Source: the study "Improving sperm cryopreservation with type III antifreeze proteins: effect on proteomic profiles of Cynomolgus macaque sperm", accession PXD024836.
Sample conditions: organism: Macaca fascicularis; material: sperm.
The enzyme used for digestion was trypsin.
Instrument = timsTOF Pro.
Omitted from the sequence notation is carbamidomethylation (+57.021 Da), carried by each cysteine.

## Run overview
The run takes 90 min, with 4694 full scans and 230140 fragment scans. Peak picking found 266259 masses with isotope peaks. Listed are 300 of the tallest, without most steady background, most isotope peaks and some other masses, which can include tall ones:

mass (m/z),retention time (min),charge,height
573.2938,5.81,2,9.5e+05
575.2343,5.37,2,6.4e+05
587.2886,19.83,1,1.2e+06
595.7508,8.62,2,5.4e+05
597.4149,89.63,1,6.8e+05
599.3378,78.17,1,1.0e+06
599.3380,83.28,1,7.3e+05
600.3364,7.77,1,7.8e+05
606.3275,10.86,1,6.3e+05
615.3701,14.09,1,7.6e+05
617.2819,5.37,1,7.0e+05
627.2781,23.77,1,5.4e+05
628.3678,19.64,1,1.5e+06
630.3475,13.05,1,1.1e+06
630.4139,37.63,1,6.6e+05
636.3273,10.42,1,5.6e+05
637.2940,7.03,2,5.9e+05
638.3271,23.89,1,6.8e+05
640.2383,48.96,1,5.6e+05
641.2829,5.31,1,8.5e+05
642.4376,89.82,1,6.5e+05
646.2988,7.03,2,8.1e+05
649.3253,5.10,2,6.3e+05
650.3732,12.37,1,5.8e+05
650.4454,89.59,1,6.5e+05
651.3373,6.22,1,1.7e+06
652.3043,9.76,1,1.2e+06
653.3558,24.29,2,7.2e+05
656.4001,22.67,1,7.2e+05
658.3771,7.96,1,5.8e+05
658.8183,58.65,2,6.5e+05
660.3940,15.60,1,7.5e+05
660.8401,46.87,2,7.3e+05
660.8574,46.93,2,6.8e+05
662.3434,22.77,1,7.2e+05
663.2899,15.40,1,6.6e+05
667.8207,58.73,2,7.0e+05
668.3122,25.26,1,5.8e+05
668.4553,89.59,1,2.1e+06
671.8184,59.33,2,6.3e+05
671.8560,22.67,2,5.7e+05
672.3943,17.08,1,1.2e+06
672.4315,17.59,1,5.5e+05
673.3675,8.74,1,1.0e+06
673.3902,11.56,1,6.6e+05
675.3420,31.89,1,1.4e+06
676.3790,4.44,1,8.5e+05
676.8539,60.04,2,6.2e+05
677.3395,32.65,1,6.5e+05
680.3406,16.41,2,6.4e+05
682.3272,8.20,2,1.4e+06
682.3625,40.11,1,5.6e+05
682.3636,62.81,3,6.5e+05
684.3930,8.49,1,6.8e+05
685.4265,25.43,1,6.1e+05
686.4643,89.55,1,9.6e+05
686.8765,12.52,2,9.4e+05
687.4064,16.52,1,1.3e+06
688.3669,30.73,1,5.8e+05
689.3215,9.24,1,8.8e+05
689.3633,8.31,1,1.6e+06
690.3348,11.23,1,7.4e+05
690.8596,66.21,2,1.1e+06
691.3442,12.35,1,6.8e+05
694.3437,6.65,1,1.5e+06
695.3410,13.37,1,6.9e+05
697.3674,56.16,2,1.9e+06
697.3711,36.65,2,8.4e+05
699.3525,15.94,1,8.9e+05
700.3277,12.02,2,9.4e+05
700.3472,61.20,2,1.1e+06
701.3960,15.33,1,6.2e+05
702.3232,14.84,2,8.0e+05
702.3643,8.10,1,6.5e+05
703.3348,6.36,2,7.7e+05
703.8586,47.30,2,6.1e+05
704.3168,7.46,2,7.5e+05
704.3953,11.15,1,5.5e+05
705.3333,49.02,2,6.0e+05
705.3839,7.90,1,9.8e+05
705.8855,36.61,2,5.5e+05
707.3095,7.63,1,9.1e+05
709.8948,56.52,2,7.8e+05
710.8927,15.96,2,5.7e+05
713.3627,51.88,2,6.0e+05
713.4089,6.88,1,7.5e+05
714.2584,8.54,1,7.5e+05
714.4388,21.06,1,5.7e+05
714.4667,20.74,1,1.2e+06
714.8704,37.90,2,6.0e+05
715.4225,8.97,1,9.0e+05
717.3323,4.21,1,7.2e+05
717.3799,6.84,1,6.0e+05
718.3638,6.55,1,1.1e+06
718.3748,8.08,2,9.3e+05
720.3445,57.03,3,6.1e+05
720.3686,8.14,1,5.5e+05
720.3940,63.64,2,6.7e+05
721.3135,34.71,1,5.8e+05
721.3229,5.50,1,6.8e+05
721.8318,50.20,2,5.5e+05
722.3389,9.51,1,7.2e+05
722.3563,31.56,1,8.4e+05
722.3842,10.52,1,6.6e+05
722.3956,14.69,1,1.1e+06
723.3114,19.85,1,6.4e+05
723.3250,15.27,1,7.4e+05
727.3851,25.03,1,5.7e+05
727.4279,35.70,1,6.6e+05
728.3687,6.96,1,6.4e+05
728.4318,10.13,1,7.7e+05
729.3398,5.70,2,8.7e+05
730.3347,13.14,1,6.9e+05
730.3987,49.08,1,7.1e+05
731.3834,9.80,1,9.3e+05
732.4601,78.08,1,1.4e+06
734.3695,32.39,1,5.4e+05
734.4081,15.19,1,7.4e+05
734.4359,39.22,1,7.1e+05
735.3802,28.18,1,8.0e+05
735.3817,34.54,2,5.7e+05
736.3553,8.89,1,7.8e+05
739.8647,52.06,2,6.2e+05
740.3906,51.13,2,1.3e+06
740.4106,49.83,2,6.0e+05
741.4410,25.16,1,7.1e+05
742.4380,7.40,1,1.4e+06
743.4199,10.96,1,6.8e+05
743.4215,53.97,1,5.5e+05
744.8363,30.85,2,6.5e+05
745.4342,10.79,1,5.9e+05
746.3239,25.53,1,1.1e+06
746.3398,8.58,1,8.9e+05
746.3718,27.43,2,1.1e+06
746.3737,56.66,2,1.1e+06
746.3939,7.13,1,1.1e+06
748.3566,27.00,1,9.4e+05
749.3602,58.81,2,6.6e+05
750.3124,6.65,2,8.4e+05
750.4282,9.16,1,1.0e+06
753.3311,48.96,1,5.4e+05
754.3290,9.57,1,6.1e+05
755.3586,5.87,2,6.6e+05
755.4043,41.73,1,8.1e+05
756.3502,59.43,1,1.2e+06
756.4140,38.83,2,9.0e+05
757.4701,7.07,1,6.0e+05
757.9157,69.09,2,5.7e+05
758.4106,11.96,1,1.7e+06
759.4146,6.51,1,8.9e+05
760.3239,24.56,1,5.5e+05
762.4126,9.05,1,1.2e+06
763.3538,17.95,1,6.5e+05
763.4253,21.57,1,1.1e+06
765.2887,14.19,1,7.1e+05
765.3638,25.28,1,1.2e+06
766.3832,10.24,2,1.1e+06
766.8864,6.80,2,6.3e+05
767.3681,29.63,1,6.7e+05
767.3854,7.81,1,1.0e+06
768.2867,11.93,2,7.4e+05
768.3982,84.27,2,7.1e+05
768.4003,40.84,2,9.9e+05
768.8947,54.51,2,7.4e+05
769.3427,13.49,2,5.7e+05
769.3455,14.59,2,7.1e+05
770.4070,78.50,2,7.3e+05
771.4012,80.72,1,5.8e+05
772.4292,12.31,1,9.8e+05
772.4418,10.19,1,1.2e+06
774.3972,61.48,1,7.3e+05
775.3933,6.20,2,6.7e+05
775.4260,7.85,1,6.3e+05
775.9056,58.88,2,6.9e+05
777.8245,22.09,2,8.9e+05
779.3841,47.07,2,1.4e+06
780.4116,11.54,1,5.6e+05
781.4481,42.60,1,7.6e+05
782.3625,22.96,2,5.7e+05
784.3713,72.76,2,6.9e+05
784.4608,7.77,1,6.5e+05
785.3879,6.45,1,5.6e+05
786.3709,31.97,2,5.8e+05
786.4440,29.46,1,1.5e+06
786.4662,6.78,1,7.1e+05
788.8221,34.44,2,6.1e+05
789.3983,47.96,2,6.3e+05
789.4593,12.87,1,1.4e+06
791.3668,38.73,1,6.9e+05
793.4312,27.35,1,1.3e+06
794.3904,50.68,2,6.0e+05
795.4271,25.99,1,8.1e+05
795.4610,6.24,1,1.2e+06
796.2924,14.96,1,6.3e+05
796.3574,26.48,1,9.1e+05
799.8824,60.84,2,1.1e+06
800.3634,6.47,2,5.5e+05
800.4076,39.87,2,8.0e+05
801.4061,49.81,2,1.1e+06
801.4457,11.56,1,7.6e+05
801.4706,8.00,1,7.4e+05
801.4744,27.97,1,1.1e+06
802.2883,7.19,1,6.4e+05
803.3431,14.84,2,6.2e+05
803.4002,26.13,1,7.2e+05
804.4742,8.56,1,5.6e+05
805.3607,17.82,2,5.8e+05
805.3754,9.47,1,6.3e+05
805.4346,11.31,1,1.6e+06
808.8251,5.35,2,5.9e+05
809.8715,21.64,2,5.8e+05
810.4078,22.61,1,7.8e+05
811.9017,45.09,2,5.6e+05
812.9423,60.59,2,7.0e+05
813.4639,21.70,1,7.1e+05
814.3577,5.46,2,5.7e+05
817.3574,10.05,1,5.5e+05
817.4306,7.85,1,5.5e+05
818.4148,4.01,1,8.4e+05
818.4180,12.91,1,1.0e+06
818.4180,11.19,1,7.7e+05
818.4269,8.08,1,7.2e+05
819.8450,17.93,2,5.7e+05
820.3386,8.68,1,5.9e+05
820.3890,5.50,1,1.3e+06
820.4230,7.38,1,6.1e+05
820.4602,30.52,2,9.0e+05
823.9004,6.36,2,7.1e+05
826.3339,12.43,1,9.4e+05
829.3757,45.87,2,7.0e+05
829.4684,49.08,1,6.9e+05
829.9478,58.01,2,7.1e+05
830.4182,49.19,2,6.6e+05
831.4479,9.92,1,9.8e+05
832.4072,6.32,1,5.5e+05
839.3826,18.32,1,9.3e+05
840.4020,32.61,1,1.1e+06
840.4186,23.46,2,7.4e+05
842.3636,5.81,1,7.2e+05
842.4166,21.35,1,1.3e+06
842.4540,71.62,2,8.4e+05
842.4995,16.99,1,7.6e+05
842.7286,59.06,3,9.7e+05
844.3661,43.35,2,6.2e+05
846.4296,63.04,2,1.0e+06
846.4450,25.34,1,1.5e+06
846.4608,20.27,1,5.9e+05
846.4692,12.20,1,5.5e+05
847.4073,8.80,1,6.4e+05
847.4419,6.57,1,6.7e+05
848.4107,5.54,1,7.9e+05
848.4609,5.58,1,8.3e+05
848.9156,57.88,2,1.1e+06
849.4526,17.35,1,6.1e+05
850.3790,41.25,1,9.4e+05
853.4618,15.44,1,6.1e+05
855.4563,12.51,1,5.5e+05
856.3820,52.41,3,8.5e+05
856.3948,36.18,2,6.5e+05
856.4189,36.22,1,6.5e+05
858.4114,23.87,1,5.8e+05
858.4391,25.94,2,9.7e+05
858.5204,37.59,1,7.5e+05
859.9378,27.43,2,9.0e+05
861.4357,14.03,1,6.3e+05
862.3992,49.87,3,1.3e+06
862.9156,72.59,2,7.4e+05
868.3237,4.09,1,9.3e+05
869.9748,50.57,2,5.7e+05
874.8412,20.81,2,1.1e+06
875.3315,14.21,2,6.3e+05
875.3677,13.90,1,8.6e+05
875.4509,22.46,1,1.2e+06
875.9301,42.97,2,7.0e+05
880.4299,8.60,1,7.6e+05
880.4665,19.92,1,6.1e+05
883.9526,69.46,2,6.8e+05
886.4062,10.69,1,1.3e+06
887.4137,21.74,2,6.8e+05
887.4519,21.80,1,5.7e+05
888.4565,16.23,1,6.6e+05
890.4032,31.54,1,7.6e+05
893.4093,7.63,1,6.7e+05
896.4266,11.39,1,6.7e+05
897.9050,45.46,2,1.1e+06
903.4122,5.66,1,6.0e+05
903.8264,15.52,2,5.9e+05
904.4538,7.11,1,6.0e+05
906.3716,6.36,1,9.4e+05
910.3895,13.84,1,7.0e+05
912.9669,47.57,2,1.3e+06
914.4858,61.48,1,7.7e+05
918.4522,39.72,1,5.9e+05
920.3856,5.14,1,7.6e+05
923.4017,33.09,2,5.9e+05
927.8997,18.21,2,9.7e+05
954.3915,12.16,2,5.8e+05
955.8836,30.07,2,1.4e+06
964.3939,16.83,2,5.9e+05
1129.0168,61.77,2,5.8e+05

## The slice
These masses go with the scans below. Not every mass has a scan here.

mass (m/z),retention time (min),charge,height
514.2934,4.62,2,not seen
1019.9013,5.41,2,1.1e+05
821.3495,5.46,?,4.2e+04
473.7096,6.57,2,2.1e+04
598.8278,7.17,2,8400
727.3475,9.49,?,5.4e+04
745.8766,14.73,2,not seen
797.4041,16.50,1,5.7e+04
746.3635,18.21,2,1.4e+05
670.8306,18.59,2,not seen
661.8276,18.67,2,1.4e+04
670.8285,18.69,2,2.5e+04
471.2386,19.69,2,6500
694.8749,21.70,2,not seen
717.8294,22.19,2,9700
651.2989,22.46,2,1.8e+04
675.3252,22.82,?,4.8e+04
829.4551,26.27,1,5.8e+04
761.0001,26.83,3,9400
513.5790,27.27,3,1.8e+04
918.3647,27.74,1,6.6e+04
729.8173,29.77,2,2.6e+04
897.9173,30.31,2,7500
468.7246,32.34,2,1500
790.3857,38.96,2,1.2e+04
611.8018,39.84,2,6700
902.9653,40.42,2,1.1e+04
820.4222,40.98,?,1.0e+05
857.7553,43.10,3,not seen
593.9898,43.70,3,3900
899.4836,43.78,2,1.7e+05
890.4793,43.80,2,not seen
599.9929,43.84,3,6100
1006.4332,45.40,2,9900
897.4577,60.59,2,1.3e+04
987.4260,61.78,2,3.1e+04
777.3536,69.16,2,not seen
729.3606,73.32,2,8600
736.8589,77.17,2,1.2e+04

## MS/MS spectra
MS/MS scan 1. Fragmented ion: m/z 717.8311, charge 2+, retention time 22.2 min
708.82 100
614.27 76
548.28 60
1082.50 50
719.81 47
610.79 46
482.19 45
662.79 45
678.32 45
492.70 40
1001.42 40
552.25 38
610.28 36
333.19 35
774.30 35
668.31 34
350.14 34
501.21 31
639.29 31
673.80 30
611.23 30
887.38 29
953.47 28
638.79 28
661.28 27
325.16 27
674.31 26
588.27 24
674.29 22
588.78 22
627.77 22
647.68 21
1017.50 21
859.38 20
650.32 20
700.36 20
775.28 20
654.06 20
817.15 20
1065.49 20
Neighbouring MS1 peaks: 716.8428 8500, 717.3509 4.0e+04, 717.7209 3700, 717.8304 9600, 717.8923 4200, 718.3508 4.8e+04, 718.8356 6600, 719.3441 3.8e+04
Peptide candidates:
1. SAGHEEYLNTWK (confidence 99%)
Peak annotations:
- precursor-H2O(2+), 708.82
- y4, 548.28
- y8, 1082.50
- y9(2+) 13C, 610.79
- b5, 482.19
- b9-NH3(2+), 492.70
- b9, 1001.42
- y9(2+), 610.28
- y2, 333.19
- b7, 774.30
- b9(2+), 501.21
- y10(2+) 13C, 639.29
- b6, 611.23
- b8, 887.38
- y7, 953.47
- y10(2+), 638.79
- y11(2+), 674.31
- a8, 859.38
- y8-NH3, 1065.49

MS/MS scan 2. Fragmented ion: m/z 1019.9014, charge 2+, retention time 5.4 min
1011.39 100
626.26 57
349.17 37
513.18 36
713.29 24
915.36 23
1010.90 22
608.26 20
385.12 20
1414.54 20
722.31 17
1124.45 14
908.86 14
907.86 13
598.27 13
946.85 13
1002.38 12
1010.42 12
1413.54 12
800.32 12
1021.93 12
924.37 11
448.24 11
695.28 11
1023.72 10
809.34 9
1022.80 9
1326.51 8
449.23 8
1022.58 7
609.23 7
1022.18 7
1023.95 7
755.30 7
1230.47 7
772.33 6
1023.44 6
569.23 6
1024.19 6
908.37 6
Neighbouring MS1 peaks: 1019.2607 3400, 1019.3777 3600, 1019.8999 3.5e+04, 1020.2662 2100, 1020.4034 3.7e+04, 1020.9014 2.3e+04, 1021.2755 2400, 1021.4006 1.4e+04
Peptide candidates:
1. SHCQLSSDNSNSNCVSDK (confidence 99%)
Peak annotations:
- precursor-NH3(2+), 1011.39
- b5, 626.26
- y3, 349.17
- b4, 513.18
- b6, 713.29
- b8, 915.36
- precursor-H2O(2+), 1010.90
- y5, 608.26
- b3, 385.12
- y13 13C, 1414.54
- y6, 722.31
- y10, 1124.45
- y16(2+), 907.86
- a5, 598.27
- b17(2+), 946.85
- y9, 1010.42
- y13, 1413.54
- b7, 800.32
- y4, 448.24
- b6-H2O, 695.28
- y7, 809.34
- y12, 1326.51
- b5-NH3, 609.23
- y14-NH3(2+), 755.30
- b11, 1230.47
- a7, 772.33

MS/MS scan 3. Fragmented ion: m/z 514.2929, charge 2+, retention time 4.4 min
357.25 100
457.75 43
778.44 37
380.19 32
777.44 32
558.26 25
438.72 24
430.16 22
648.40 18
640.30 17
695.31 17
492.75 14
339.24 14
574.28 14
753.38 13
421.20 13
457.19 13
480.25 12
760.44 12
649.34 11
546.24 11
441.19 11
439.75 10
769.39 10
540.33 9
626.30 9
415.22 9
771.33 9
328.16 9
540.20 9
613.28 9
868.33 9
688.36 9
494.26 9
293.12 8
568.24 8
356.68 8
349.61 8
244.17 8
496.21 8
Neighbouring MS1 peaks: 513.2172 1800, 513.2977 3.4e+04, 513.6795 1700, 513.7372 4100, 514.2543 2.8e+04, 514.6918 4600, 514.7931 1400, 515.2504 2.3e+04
Peptide candidates:
1. IHEYKPLK (confidence 90%)
Peak annotations:
- y3, 357.25
- y7(2+), 457.75
- b3, 380.19
- y6, 777.44
- internal HEYK, 558.26
- y5, 648.40
- y3-H2O, 339.24

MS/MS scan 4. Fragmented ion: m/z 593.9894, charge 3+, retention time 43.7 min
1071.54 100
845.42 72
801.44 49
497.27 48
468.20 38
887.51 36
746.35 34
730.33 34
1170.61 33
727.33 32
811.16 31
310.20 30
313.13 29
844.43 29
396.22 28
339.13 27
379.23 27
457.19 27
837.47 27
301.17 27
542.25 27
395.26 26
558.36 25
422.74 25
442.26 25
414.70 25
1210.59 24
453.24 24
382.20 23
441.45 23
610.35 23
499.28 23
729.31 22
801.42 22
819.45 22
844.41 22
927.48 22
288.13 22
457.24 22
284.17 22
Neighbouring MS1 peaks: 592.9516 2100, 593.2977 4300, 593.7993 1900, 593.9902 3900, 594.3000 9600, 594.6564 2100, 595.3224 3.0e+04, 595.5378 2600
Peptide candidates:
1. TAAVGPLVGAVVQGTNST(-h2o)R (confidence 15%)
2. TAAVGPLVGAVVQGT(-h2o)NSTR (confidence 15%)
3. TAAVGPLVGAVVQGTNS(-h2o)TR (confidence 10%)
Same sequence; the site is what is uncertain.
Peak annotations (best match):
- y11, 1071.54
- b6, 497.27
- y12, 1170.61
- b10, 837.47
- b7, 610.35
- y8, 844.41

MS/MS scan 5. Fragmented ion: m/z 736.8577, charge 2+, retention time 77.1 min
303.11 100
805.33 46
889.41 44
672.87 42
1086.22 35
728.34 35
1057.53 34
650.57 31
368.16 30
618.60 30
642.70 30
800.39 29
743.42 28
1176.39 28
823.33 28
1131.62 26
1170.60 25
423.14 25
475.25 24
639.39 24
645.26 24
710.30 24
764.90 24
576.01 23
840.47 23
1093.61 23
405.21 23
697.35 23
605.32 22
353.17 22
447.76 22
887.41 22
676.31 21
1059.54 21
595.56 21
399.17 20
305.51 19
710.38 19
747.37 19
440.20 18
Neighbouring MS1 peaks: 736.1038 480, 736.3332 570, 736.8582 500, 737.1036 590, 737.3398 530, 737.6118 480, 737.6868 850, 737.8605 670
Peptide candidates:
1. NGMIGLSDFFFPK (confidence 90%)
Peak annotations:
- b3, 303.11
- precursor-NH3(2+), 728.34
- y9, 1057.53
- y6, 800.39
- y10, 1170.60
- y7, 887.41
- b4-NH3, 399.17

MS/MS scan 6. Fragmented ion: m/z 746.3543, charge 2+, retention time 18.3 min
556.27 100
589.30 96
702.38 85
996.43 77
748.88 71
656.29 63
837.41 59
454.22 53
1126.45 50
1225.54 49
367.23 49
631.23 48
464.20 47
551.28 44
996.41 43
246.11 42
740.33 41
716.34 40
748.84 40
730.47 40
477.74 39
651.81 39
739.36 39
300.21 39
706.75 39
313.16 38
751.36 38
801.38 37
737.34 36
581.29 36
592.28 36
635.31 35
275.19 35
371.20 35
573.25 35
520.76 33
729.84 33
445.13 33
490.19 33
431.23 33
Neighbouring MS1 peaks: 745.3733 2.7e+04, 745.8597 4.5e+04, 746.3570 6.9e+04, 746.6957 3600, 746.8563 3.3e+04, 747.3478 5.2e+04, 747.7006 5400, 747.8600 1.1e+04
Peptide candidates:
1. APVVECSITADSSR (confidence 60%)
Peak annotations:
- y9, 996.43
- b4, 367.23
- y4, 464.20
- precursor-H2O(2+), 737.34

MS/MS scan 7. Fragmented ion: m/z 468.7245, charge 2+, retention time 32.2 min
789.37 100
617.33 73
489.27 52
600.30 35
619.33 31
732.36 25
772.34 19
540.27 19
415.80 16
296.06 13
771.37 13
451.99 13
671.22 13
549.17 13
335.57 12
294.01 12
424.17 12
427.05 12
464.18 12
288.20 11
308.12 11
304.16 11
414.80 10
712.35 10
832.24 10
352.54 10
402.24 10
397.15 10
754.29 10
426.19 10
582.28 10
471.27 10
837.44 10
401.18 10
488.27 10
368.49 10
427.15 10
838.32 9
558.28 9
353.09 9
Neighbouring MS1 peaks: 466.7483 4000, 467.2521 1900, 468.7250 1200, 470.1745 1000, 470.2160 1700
Peptide candidates:
1. FGDQSNLR (confidence 99%)
Peak annotations:
- y7, 789.37
- y5, 617.33
- y4, 489.27
- y5-NH3, 600.30
- y6, 732.36
- y7-NH3, 772.34
- y7-H2O, 771.37
- y2, 288.20
- y3, 402.24
- y4-H2O, 471.27

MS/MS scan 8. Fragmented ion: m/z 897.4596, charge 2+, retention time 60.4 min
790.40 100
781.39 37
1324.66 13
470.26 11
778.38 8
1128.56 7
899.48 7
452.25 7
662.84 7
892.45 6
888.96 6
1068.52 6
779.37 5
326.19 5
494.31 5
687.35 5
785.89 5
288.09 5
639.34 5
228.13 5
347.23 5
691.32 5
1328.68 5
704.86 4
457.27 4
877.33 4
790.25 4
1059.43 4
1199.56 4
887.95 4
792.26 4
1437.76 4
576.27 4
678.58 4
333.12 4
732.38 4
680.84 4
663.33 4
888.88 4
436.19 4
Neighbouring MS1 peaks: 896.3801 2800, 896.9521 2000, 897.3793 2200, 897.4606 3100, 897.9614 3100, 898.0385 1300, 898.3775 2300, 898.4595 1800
Peptide candidates:
1. TLPGTPVFSYGDEIGLK (confidence 50%)
Peak annotations:
- y15(2+), 790.40
- y15-H2O(2+), 781.39
- y12, 1324.66
- b5, 470.26
- y10, 1128.56
- b5-H2O, 452.25
- y12(2+), 662.84
- precursor-NH3(2+), 888.96
- y13-NH3(2+), 704.86

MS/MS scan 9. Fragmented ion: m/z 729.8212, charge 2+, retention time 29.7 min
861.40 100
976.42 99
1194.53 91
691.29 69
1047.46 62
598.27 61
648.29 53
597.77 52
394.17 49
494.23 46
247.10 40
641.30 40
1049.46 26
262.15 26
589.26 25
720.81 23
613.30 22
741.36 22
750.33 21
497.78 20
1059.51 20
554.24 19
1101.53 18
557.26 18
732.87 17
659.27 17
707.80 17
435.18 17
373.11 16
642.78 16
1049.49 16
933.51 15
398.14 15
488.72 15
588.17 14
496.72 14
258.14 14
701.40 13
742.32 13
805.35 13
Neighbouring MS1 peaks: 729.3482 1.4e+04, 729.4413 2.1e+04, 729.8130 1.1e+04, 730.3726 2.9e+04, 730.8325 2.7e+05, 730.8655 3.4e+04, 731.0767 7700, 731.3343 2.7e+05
Peptide candidates:
1. YTFADGLHYDEK (confidence 99%)
Peak annotations:
- y7, 861.40
- y8, 976.42
- y10, 1194.53
- y5, 691.29
- y9, 1047.46
- y10(2+) 13C, 598.27
- y11(2+), 648.29
- y10(2+), 597.77
- b3-H2O, 394.17
- b2-H2O, 247.10
- y10-NH3(2+), 589.26
- precursor-H2O(2+), 720.81
- b7-H2O, 750.33
- y4, 554.24
- internal TFAD, 435.18
- y8(2+), 488.72
- y2-H2O, 258.14

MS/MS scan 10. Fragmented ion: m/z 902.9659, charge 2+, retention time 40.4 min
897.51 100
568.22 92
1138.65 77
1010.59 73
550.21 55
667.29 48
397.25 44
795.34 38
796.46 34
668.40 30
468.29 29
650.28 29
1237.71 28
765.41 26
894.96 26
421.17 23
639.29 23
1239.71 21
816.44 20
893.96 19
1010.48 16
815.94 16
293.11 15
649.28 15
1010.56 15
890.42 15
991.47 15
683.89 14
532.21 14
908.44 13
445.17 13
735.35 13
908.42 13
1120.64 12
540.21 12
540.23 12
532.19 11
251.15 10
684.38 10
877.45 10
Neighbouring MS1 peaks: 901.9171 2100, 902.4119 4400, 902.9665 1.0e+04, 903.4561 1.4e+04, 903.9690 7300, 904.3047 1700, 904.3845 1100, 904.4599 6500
Peptide candidates:
1. SSTYEVQLTQTVAHLK (confidence 99%)
Peak annotations:
- y8, 897.51
- b5, 568.22
- y10, 1138.65
- y9, 1010.59
- b5-H2O, 550.21
- b6, 667.29
- y3, 397.25
- b7, 795.34
- y7, 796.46
- y6, 668.40
- y4, 468.29
- y11, 1237.71
- y13(2+), 765.41
- b4-H2O, 421.17
- y14(2+) 13C, 816.44
- precursor-H2O(2+), 893.96
- y14(2+), 815.94
- internal YE, 293.11
- b6-H2O, 649.28
- b8-H2O, 890.42
- b9-H2O, 991.47
- y12(2+), 683.89
- b8, 908.42
- y10-H2O, 1120.64
- a5, 540.23
- internal HL, 251.15

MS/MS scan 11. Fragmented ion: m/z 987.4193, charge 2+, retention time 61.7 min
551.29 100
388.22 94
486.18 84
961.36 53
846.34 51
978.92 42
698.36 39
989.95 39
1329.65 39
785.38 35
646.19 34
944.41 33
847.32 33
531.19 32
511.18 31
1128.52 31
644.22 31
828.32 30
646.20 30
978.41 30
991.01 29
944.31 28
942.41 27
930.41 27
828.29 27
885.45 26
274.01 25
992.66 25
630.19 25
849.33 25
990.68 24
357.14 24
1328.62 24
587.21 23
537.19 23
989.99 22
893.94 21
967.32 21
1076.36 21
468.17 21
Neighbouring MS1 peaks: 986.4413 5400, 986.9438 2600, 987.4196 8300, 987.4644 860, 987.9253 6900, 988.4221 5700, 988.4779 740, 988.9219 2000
Peptide candidates:
1. SPDGECSIDDLSFYVNR (confidence 99%)
Peak annotations:
- y4, 551.29
- y3, 388.22
- b5, 486.18
- b9, 961.36
- b8, 846.34
- precursor-NH3(2+), 978.92
- y5, 698.36
- y6, 785.38
- y9, 1128.52
- b8-H2O, 828.32
- b6, 646.20
- precursor-H2O(2+), 978.41
- b4, 357.14
- y11, 1328.62
- b10, 1076.36
- b5-H2O, 468.17

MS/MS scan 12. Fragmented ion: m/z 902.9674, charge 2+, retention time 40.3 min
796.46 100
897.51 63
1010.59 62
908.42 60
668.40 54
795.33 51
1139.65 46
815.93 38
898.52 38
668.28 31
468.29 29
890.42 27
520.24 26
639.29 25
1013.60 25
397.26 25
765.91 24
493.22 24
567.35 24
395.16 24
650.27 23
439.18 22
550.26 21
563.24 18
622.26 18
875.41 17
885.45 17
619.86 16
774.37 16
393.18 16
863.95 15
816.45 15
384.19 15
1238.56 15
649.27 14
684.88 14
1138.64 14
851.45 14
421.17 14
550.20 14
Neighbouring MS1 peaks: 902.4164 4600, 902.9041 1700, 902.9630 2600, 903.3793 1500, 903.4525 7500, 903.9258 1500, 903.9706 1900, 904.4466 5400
Same precursor as scan 10 and at about the same time. The peaks in common include scan 10's b8, y4, y6, y7, y8, y9, y10 and y14(2+).
Peptide candidates:
1. SSTYEVQLTQTVAHLK (confidence 99%)
Peak annotations:
- y7, 796.46
- y8, 897.51
- y9, 1010.59
- b8, 908.42
- y6, 668.40
- b7, 795.33
- y14(2+), 815.93
- y4, 468.29
- b8-H2O, 890.42
- internal YEVQ, 520.24
- y5, 567.35
- b4, 439.18
- b11, 1238.56
- b6-H2O, 649.27
- y10, 1138.64
- b4-H2O, 421.17

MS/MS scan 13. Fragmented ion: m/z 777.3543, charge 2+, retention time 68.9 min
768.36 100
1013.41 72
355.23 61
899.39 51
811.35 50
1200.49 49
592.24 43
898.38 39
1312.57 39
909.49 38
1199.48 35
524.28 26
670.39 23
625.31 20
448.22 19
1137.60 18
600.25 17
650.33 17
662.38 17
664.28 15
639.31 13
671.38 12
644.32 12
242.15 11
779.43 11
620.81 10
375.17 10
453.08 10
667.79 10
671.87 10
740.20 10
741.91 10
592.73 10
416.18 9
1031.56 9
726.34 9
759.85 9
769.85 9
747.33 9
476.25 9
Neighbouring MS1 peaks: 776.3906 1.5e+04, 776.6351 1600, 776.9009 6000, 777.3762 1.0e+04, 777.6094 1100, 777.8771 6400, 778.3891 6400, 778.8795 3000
Peptide candidates:
1. QLLWDSFSEWDK (confidence 99%)
Peak annotations:
- precursor-H2O(2+), 768.36
- y8, 1013.41
- b3, 355.23
- y6, 811.35
- y9 13C, 1200.49
- y7, 898.38
- y10, 1312.57
- y9, 1199.48
- b4-NH3, 524.28
- y3, 448.22
- y9(2+), 600.25
- y5, 664.28
- b5-NH3, 639.31
- b2, 242.15
- b6-NH3, 726.34

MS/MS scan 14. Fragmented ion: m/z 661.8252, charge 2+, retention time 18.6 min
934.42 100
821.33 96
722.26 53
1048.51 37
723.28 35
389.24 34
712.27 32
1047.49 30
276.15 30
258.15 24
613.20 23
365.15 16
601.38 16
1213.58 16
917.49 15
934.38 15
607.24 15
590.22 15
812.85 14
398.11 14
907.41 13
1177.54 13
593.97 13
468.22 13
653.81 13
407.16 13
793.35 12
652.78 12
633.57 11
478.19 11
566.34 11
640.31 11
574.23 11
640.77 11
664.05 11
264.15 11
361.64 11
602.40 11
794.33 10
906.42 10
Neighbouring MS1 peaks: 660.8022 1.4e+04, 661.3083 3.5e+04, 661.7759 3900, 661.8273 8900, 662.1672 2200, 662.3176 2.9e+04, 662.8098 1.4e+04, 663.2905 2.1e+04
Peptide candidates:
1. HT(-h2o)DAAEDVLLEK (confidence 50%)
2. HTD(-h2o)AAEDVLLEK (confidence 30%)
Same sequence; the site is what is uncertain.
Peak annotations (best match):
- b9, 934.42
- b8, 821.33
- b7, 722.26
- y3, 389.24
- b10, 1047.49
- y2, 276.15
- y2-H2O, 258.15
- y5, 601.38
- b6, 607.24
- b4, 407.16
- b5, 478.19
- b7(2+), 361.64
- a9, 906.42

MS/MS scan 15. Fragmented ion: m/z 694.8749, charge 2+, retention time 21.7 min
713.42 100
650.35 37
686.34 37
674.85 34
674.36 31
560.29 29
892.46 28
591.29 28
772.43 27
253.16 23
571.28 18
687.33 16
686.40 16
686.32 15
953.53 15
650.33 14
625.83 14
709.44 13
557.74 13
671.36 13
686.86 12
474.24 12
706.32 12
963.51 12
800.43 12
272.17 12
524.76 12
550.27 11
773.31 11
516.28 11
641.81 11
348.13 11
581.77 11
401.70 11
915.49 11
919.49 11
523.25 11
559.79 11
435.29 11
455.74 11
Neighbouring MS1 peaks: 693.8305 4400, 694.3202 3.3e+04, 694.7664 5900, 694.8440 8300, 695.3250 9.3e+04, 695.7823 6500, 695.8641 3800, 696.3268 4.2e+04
Peptide candidates:
1. LRPLLDSGTMGTK (confidence 60%)
Peak annotations:
- y11(2+), 560.29
- b2-NH3, 253.16
- b9, 953.53

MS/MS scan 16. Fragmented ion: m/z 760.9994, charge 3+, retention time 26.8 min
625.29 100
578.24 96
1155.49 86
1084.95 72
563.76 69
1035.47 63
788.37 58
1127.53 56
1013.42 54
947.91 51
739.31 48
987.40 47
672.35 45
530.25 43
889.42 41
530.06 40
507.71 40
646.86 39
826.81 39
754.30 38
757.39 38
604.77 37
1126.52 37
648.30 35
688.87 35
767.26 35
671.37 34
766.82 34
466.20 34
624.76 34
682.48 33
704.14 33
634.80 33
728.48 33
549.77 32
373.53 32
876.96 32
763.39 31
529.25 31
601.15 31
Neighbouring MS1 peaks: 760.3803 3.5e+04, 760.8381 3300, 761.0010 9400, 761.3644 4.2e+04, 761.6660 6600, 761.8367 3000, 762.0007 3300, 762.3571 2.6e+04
Peptide candidates:
1. ISASEHPEFQPATSS(ph)NEEIK (confidence 70%)
2. ISASEHPEFQPATS(ph)SNEEIK (confidence 15%)
Same sequence; the site is what is uncertain.
Peak annotations (best match):
- b6, 625.29
- y10(2+), 578.24
- y10, 1155.49
- b10(2+), 563.76
- y19-H3PO4(2+), 1035.47
- y7-H3PO4, 788.37
- y8, 987.40
- y8-H3PO4, 889.42
- b10, 1126.52
- y10-H3PO4(2+), 529.25

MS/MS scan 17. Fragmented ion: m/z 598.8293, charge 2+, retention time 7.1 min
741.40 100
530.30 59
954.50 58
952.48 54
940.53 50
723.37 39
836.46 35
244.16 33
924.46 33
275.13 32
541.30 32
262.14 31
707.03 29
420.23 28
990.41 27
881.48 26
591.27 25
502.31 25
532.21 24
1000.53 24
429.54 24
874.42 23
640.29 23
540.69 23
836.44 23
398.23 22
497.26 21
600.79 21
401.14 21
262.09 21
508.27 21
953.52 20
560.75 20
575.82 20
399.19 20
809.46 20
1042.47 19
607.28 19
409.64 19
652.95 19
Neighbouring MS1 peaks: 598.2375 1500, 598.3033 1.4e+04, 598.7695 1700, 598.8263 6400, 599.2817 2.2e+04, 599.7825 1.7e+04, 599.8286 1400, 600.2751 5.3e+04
Peptide candidates:
1. PRPSPSTLVDK (confidence 45%)
Peak annotations:
- b7, 723.37
- b8, 836.46
- y10-H2O(2+), 541.30
- y2, 262.14

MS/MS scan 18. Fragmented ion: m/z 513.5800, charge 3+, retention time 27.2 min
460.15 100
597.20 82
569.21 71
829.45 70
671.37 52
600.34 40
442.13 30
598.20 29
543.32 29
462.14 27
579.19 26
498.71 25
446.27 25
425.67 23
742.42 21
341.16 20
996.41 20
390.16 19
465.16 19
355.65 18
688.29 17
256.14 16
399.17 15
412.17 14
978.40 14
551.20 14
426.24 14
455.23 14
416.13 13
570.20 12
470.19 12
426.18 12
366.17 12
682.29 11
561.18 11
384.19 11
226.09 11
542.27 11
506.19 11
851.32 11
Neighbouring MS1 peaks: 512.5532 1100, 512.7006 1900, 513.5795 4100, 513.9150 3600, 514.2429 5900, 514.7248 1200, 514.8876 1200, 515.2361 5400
Peptide candidates:
1. CT(-h2o)TDHISAAGPWLK (confidence 35%)
2. CTT(-h2o)DHISAAGPWLK (confidence 35%)
3. CTTD(-h2o)HISAAGPWLK (confidence 20%)
Same sequence; the site is what is uncertain.
Peak annotations (best match):
- b4, 460.15
- b5, 597.20
- a5, 569.21
- y8, 829.45
- y6, 671.37
- y5, 600.34
- b4-H2O, 442.13
- y4, 543.32
- b5-H2O, 579.19
- b10(2+), 498.71
- y3, 446.27
- b8-H2O(2+), 425.67
- y7, 742.42
- internal GPW, 341.16
- b10, 996.41
- b7-H2O(2+), 390.16
- b6(2+), 355.65
- b7(2+), 399.17
- b10-H2O, 978.40
- b9(2+), 470.19
- internal DHI, 366.17

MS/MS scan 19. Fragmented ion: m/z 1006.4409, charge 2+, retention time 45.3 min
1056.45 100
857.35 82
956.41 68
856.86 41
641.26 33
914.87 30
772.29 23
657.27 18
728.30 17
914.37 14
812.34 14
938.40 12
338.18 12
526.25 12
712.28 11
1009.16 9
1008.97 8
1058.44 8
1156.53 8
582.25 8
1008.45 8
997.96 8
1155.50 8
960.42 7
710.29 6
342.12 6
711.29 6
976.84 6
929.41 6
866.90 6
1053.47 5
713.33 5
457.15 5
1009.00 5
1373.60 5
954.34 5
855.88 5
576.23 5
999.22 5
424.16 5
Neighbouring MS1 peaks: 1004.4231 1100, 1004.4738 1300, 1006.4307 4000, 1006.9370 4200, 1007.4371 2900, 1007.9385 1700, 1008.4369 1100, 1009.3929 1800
Peptide candidates:
1. ALDPEDSEVPFTEEDYR (confidence 90%)
Peak annotations:
- y8, 1056.45
- b8, 857.35
- b9, 956.41
- y14(2+), 856.86
- b6, 641.26
- y15(2+) 13C, 914.87
- internal PEDSEV, 657.27
- b7, 728.30
- y15(2+), 914.37
- y6, 812.34
- b9-H2O, 938.40
- y2, 338.18
- b5, 526.25
- y4, 582.25
- y9, 1155.50
- b7-H2O, 710.29
- y5, 711.29
- b10, 1053.47
- internal DPED, 457.15

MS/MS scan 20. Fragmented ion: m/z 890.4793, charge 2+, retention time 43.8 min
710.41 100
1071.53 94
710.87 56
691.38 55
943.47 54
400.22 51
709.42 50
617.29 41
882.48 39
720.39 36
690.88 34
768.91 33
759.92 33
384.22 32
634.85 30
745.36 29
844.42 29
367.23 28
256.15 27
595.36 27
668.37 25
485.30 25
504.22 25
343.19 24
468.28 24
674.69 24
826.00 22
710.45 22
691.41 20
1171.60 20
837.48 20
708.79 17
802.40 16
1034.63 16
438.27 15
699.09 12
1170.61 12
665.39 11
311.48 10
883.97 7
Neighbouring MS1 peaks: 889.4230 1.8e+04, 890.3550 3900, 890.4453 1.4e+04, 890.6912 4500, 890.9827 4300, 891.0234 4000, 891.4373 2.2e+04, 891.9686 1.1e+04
Peptide candidates:
1. TAAVGPLVGAVVQGTNST(-h2o)R (confidence 35%)
2. TAAVGPLVGAVVQGT(-h2o)NSTR (confidence 30%)
3. TAAVGPLVGAVVQGTNS(-h2o)TR (confidence 20%)
Same sequence; the site is what is uncertain.
Peak annotations (best match):
- y11, 1071.53
- y15-NH3(2+), 710.87
- y14(2+) 13C, 691.38
- y9, 943.47
- b5, 400.22
- b8, 709.42
- y6, 617.29
- y14(2+), 690.88
- y16(2+), 768.91
- y16-H2O(2+), 759.92
- internal VVQG, 384.22
- y7, 745.36
- y8, 844.42
- internal VGPL, 367.23
- b4, 343.19
- b8-H2O, 691.41
- b10, 837.48
- y12, 1170.61

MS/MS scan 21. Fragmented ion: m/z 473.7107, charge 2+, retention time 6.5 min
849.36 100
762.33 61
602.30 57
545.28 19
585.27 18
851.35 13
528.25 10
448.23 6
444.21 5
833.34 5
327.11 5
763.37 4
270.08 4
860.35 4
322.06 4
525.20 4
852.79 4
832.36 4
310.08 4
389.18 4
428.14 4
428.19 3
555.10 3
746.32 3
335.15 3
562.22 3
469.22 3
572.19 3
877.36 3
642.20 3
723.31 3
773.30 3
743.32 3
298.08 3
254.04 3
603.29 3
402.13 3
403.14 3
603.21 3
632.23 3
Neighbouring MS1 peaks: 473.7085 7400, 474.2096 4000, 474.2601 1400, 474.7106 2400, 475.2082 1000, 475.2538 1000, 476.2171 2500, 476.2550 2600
Peptide candidates:
1. PSCGPLCR (confidence 99%)
Peak annotations:
- y7, 849.36
- y6, 762.33
- y5, 602.30
- y4, 545.28
- y5-NH3, 585.27
- y4-NH3, 528.25
- y3, 448.23
- b3-H2O, 327.11
- internal CGPL, 428.19
- y2, 335.15
- b4, 402.13

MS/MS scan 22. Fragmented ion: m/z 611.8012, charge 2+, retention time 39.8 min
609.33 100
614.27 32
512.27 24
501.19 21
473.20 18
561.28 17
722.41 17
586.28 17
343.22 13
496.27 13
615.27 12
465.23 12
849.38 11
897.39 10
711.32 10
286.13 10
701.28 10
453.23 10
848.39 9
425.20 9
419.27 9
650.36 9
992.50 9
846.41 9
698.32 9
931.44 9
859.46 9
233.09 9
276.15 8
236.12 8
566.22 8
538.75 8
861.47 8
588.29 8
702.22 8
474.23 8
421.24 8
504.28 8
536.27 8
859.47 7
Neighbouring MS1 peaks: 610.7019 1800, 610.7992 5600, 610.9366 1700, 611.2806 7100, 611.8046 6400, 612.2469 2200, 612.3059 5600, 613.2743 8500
Peptide candidates:
1. TMMHIPHVEK (confidence 99%)
Peak annotations:
- y5, 609.33
- b5, 614.27
- y4, 512.27
- b4, 501.19
- a4, 473.20
- y9(2+), 561.28
- y6, 722.41
- a5, 586.28
- b8-H2O(2+), 465.23
- b6, 711.32
- b7, 848.39
- b2, 233.09
- y2, 276.15
- b9(2+), 538.75
- b8(2+), 474.23
- y7-H2O(2+), 421.24
- y7, 859.47

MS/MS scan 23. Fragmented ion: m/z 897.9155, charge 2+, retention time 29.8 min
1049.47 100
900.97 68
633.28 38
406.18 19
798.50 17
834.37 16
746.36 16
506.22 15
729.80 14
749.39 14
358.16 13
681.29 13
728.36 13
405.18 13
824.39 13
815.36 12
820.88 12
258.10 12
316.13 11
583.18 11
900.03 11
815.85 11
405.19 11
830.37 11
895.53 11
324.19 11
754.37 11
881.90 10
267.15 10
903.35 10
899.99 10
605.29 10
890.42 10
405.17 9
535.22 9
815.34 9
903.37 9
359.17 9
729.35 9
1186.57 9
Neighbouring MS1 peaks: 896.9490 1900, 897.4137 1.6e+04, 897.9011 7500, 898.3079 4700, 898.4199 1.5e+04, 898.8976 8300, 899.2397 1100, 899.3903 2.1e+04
Peptide candidates:
1. FQEEVIPHHSEWEK (confidence 75%)
Peak annotations:
- y8, 1049.47
- b5, 633.28
- b6, 746.36
- internal EEV, 358.16
- b6-H2O, 728.36
- b3, 405.18
- y13(2+), 824.39
- y6, 815.36
- b13-H2O(2+), 815.85
- a5, 605.29
- b6-NH3, 729.35
- b10-H2O, 1186.57

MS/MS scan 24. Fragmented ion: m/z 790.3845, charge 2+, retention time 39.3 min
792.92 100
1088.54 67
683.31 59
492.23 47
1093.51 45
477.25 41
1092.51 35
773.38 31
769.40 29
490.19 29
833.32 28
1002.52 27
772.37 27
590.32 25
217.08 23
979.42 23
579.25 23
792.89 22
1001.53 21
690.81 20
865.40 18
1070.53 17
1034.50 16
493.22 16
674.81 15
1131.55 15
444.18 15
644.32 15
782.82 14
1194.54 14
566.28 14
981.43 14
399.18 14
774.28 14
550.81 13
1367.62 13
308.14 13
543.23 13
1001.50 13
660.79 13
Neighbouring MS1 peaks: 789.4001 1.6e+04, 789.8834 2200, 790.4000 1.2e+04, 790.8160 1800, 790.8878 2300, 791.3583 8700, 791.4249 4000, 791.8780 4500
Peptide candidates:
1. YALGFQHALSPSTST (confidence 60%)
Peak annotations:
- b10, 1088.54
- y5, 492.23
- y6, 579.25
- b9, 1001.53
- b10-H2O, 1070.53
- y3, 308.14

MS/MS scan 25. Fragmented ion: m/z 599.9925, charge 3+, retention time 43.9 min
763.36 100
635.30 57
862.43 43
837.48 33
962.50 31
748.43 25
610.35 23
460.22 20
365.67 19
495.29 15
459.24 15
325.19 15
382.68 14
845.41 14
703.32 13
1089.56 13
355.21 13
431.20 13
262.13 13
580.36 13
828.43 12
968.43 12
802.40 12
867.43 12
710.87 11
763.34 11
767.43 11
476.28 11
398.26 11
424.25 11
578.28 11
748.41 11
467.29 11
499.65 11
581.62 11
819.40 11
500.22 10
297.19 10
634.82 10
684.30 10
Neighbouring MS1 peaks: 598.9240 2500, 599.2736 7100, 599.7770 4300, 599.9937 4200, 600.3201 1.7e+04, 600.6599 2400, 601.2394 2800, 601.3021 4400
Peptide candidates:
1. TAAVGPLVGAVVQGTNSTR (confidence 90%)
Peak annotations:
- y7, 763.36
- y6, 635.30
- y8, 862.43
- b10, 837.48
- b9-H2O, 748.43
- b7, 610.35
- y4-NH3, 460.22
- b4-H2O, 325.19
- y8-NH3, 845.41
- y11, 1089.56
- y5, 578.28

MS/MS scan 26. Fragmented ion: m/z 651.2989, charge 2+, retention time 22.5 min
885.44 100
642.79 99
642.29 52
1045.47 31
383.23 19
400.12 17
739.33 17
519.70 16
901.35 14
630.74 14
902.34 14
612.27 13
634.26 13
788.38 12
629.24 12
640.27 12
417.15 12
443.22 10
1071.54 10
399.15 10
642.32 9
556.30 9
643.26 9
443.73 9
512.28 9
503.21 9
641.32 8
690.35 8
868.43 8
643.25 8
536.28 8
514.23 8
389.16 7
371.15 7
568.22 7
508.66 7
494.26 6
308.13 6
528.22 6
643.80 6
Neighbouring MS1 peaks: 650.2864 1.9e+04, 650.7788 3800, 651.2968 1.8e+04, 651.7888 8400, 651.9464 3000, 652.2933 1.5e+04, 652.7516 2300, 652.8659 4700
Peptide candidates:
1. QQCPFEEHVK (confidence 99%)
Peak annotations:
- y7, 885.44
- precursor-NH3(2+), 642.79
- precursor-H2O(2+), 642.29
- y8, 1045.47
- y3, 383.23
- b3-NH3, 400.12
- internal PFEEHV, 739.33
- b8-H2O(2+), 519.70
- y6, 788.38
- internal PFEEH, 640.27
- b3, 417.15
- y7(2+), 443.22
- b5-H2O, 643.26
- y4, 512.28
- internal PFEE, 503.21
- y5, 641.32
- y8-H2O(2+), 514.23
- a3, 389.16
- y4-H2O, 494.26

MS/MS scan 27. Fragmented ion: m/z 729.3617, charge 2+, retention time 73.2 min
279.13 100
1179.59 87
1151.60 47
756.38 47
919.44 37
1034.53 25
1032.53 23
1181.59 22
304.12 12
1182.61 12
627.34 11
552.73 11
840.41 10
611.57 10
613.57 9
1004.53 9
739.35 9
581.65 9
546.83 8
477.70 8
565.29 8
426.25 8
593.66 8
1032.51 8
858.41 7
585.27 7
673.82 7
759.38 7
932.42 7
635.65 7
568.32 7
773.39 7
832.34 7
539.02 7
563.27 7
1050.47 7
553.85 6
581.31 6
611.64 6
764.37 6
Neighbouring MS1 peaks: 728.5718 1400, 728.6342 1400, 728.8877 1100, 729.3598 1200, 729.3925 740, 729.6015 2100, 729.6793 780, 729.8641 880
Peptide candidates:
1. RLEDLEYLFPY (confidence 99%)
Peak annotations:
- y2, 279.13
- b9, 1179.59
- a9, 1151.60
- b6, 756.38
- b7, 919.44
- b8, 1032.53
- b5, 627.34
- a8, 1004.53
- b6-NH3, 739.35

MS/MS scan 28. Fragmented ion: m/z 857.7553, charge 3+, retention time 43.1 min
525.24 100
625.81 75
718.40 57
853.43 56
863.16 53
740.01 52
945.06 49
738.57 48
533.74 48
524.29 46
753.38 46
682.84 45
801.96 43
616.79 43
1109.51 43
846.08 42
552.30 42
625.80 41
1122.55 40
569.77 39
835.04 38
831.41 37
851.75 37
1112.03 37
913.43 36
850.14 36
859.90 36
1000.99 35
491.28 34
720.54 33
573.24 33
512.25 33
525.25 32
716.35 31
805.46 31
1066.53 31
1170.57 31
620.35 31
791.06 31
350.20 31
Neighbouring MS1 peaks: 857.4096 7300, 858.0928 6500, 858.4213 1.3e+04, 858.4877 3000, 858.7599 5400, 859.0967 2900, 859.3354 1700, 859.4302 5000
Peptide candidates:
1. AEDKEEPLHSIISSTESVQGSISK (confidence 55%)
Peak annotations:
- y7, 718.40
- y15-NH3(2+), 753.38
- b11-NH3(2+), 616.79
- y11, 1122.55
- precursor-H2O(3+), 851.75
- y5, 491.28
- b5, 573.24
- b9(2+), 525.25
- b13-H2O(2+), 716.35
- y22(3+), 791.06

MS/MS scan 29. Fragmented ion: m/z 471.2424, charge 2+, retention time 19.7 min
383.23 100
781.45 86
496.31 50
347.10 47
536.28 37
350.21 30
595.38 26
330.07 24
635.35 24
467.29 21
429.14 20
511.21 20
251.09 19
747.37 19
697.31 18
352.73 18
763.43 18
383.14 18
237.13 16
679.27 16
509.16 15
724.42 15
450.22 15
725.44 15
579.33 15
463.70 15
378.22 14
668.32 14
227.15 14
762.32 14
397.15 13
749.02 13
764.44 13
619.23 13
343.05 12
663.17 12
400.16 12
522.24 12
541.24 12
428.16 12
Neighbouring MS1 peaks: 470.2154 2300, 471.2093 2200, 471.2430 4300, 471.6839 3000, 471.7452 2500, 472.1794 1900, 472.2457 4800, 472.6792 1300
Peptide candidates:
1. CGEVIHVK (confidence 45%)
Peak annotations:
- y7, 781.45
- b3, 347.10
- y5, 595.38
- y6, 724.42
- y7-NH3, 764.44
- b5-H2O, 541.24
- b4-H2O, 428.16

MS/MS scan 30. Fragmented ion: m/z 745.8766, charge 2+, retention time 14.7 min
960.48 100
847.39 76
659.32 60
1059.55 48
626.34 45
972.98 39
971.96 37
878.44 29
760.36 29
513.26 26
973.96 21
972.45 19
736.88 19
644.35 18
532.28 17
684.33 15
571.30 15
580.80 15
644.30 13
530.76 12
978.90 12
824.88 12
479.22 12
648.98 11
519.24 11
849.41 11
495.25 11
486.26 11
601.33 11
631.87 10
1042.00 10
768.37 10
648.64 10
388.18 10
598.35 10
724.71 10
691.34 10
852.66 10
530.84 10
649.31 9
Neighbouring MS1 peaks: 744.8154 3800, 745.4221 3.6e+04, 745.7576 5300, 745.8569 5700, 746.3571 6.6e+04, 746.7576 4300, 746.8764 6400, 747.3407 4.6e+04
Peptide candidates:
1. TGTATVLSTPYSHR (confidence 90%)
Peak annotations:
- y8, 960.48
- y7, 847.39
- y5, 659.32
- y9, 1059.55
- b7-H2O, 626.34
- y6, 760.36
- b6-H2O, 513.26
- precursor-H2O(2+), 736.88
- b7, 644.35
- y10(2+), 580.80

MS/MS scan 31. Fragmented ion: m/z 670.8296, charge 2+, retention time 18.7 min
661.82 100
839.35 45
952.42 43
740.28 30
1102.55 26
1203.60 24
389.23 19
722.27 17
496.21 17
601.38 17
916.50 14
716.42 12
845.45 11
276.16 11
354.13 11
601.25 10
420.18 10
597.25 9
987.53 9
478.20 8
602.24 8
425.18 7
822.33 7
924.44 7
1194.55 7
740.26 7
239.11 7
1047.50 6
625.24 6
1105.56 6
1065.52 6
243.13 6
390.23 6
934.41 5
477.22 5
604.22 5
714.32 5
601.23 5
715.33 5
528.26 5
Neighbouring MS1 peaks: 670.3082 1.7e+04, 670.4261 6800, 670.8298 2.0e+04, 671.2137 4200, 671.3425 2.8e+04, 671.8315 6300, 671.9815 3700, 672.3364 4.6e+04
Peptide candidates:
1. HTDAAEDVLLEK (confidence 99%)
Peak annotations:
- precursor-H2O(2+), 661.82
- b8, 839.35
- b9, 952.42
- b7, 740.28
- y10, 1102.55
- y11, 1203.60
- y3, 389.23
- b7-H2O, 722.27
- b5, 496.21
- y5, 601.38
- y8, 916.50
- y6, 716.42
- y7, 845.45
- y2, 276.16
- b3, 354.13
- b8(2+), 420.18
- y9, 987.53
- b5-H2O, 478.20
- b4, 425.18
- a9, 924.44
- b11, 1194.55
- b2, 239.11
- b10-H2O, 1047.50
- b6, 625.24
- b10, 1065.52
- b9-H2O, 934.41

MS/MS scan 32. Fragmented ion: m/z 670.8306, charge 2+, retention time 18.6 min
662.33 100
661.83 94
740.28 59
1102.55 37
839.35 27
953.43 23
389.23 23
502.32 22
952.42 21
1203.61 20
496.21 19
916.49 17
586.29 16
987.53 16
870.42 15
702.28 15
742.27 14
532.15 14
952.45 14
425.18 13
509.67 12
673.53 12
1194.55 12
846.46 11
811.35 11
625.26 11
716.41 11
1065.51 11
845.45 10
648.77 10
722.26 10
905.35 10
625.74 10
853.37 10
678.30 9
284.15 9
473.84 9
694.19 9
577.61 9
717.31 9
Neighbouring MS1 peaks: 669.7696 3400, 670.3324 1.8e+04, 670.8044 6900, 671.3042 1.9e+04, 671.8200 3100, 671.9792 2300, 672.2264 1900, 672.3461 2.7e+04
The same precursor as scan 31 and at about the same time. The peaks in common include scan 31's b11, y3, y6, y7, y8, y9, y10 and y11.
Peptide candidates:
1. HTDAAEDVLLEK (confidence 99%)
Peak annotations:
- precursor-NH3(2+), 662.33
- precursor-H2O(2+), 661.83
- b7, 740.28
- y10, 1102.55
- b8, 839.35
- y3, 389.23
- y4, 502.32
- y11, 1203.61
- b5, 496.21
- y8, 916.49
- y9, 987.53
- b9, 952.45
- b4, 425.18
- b11, 1194.55
- y7 13C, 846.46
- a8, 811.35
- b6, 625.26
- y6, 716.41
- b10, 1065.51
- y7, 845.45
- b7-H2O, 722.26

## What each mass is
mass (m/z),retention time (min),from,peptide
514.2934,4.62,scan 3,IHEYKPLK
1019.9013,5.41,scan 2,SHCQLSSDNSNSNCVSDK
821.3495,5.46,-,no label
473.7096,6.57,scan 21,PSCGPLCR
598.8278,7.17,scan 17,PRPSPSTLVDK (only a guess)
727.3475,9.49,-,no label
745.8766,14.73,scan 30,TGTATVLSTPYSHR
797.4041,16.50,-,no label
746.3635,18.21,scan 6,APVVECSITADSSR (uncertain)
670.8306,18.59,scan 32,HTDAAEDVLLEK
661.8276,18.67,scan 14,HT(-h2o)DAAEDVLLEK (site uncertain)
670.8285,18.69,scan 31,HTDAAEDVLLEK
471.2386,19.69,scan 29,CGEVIHVK (only a guess)
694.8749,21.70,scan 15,LRPLLDSGTMGTK (uncertain)
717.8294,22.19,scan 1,SAGHEEYLNTWK
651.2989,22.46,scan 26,QQCPFEEHVK
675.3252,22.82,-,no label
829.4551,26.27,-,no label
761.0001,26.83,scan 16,ISASEHPEFQPATSS(ph)NEEIK (site uncertain)
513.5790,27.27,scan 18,CT(-h2o)TDHISAAGPWLK (site uncertain)
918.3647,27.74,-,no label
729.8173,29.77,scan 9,YTFADGLHYDEK
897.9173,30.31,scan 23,FQEEVIPHHSEWEK (uncertain)
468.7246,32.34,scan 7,FGDQSNLR
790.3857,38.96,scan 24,YALGFQHALSPSTST (uncertain)
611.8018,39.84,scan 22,TMMHIPHVEK
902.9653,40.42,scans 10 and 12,SSTYEVQLTQTVAHLK
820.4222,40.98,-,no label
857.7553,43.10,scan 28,AEDKEEPLHSIISSTESVQGSISK (uncertain)
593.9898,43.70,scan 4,TAAVGPLVGAVVQGTNST(-h2o)R (only a guess)
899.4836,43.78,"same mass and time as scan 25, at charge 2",TAAVGPLVGAVVQGTNSTR
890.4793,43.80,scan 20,TAAVGPLVGAVVQGTNST(-h2o)R (site uncertain)
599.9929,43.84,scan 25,TAAVGPLVGAVVQGTNSTR
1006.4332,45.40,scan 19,ALDPEDSEVPFTEEDYR
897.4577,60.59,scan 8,TLPGTPVFSYGDEIGLK (only a guess)
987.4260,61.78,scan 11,SPDGECSIDDLSFYVNR
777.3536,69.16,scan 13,QLLWDSFSEWDK
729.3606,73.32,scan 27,RLEDLEYLFPY
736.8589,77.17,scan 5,NGMIGLSDFFFPK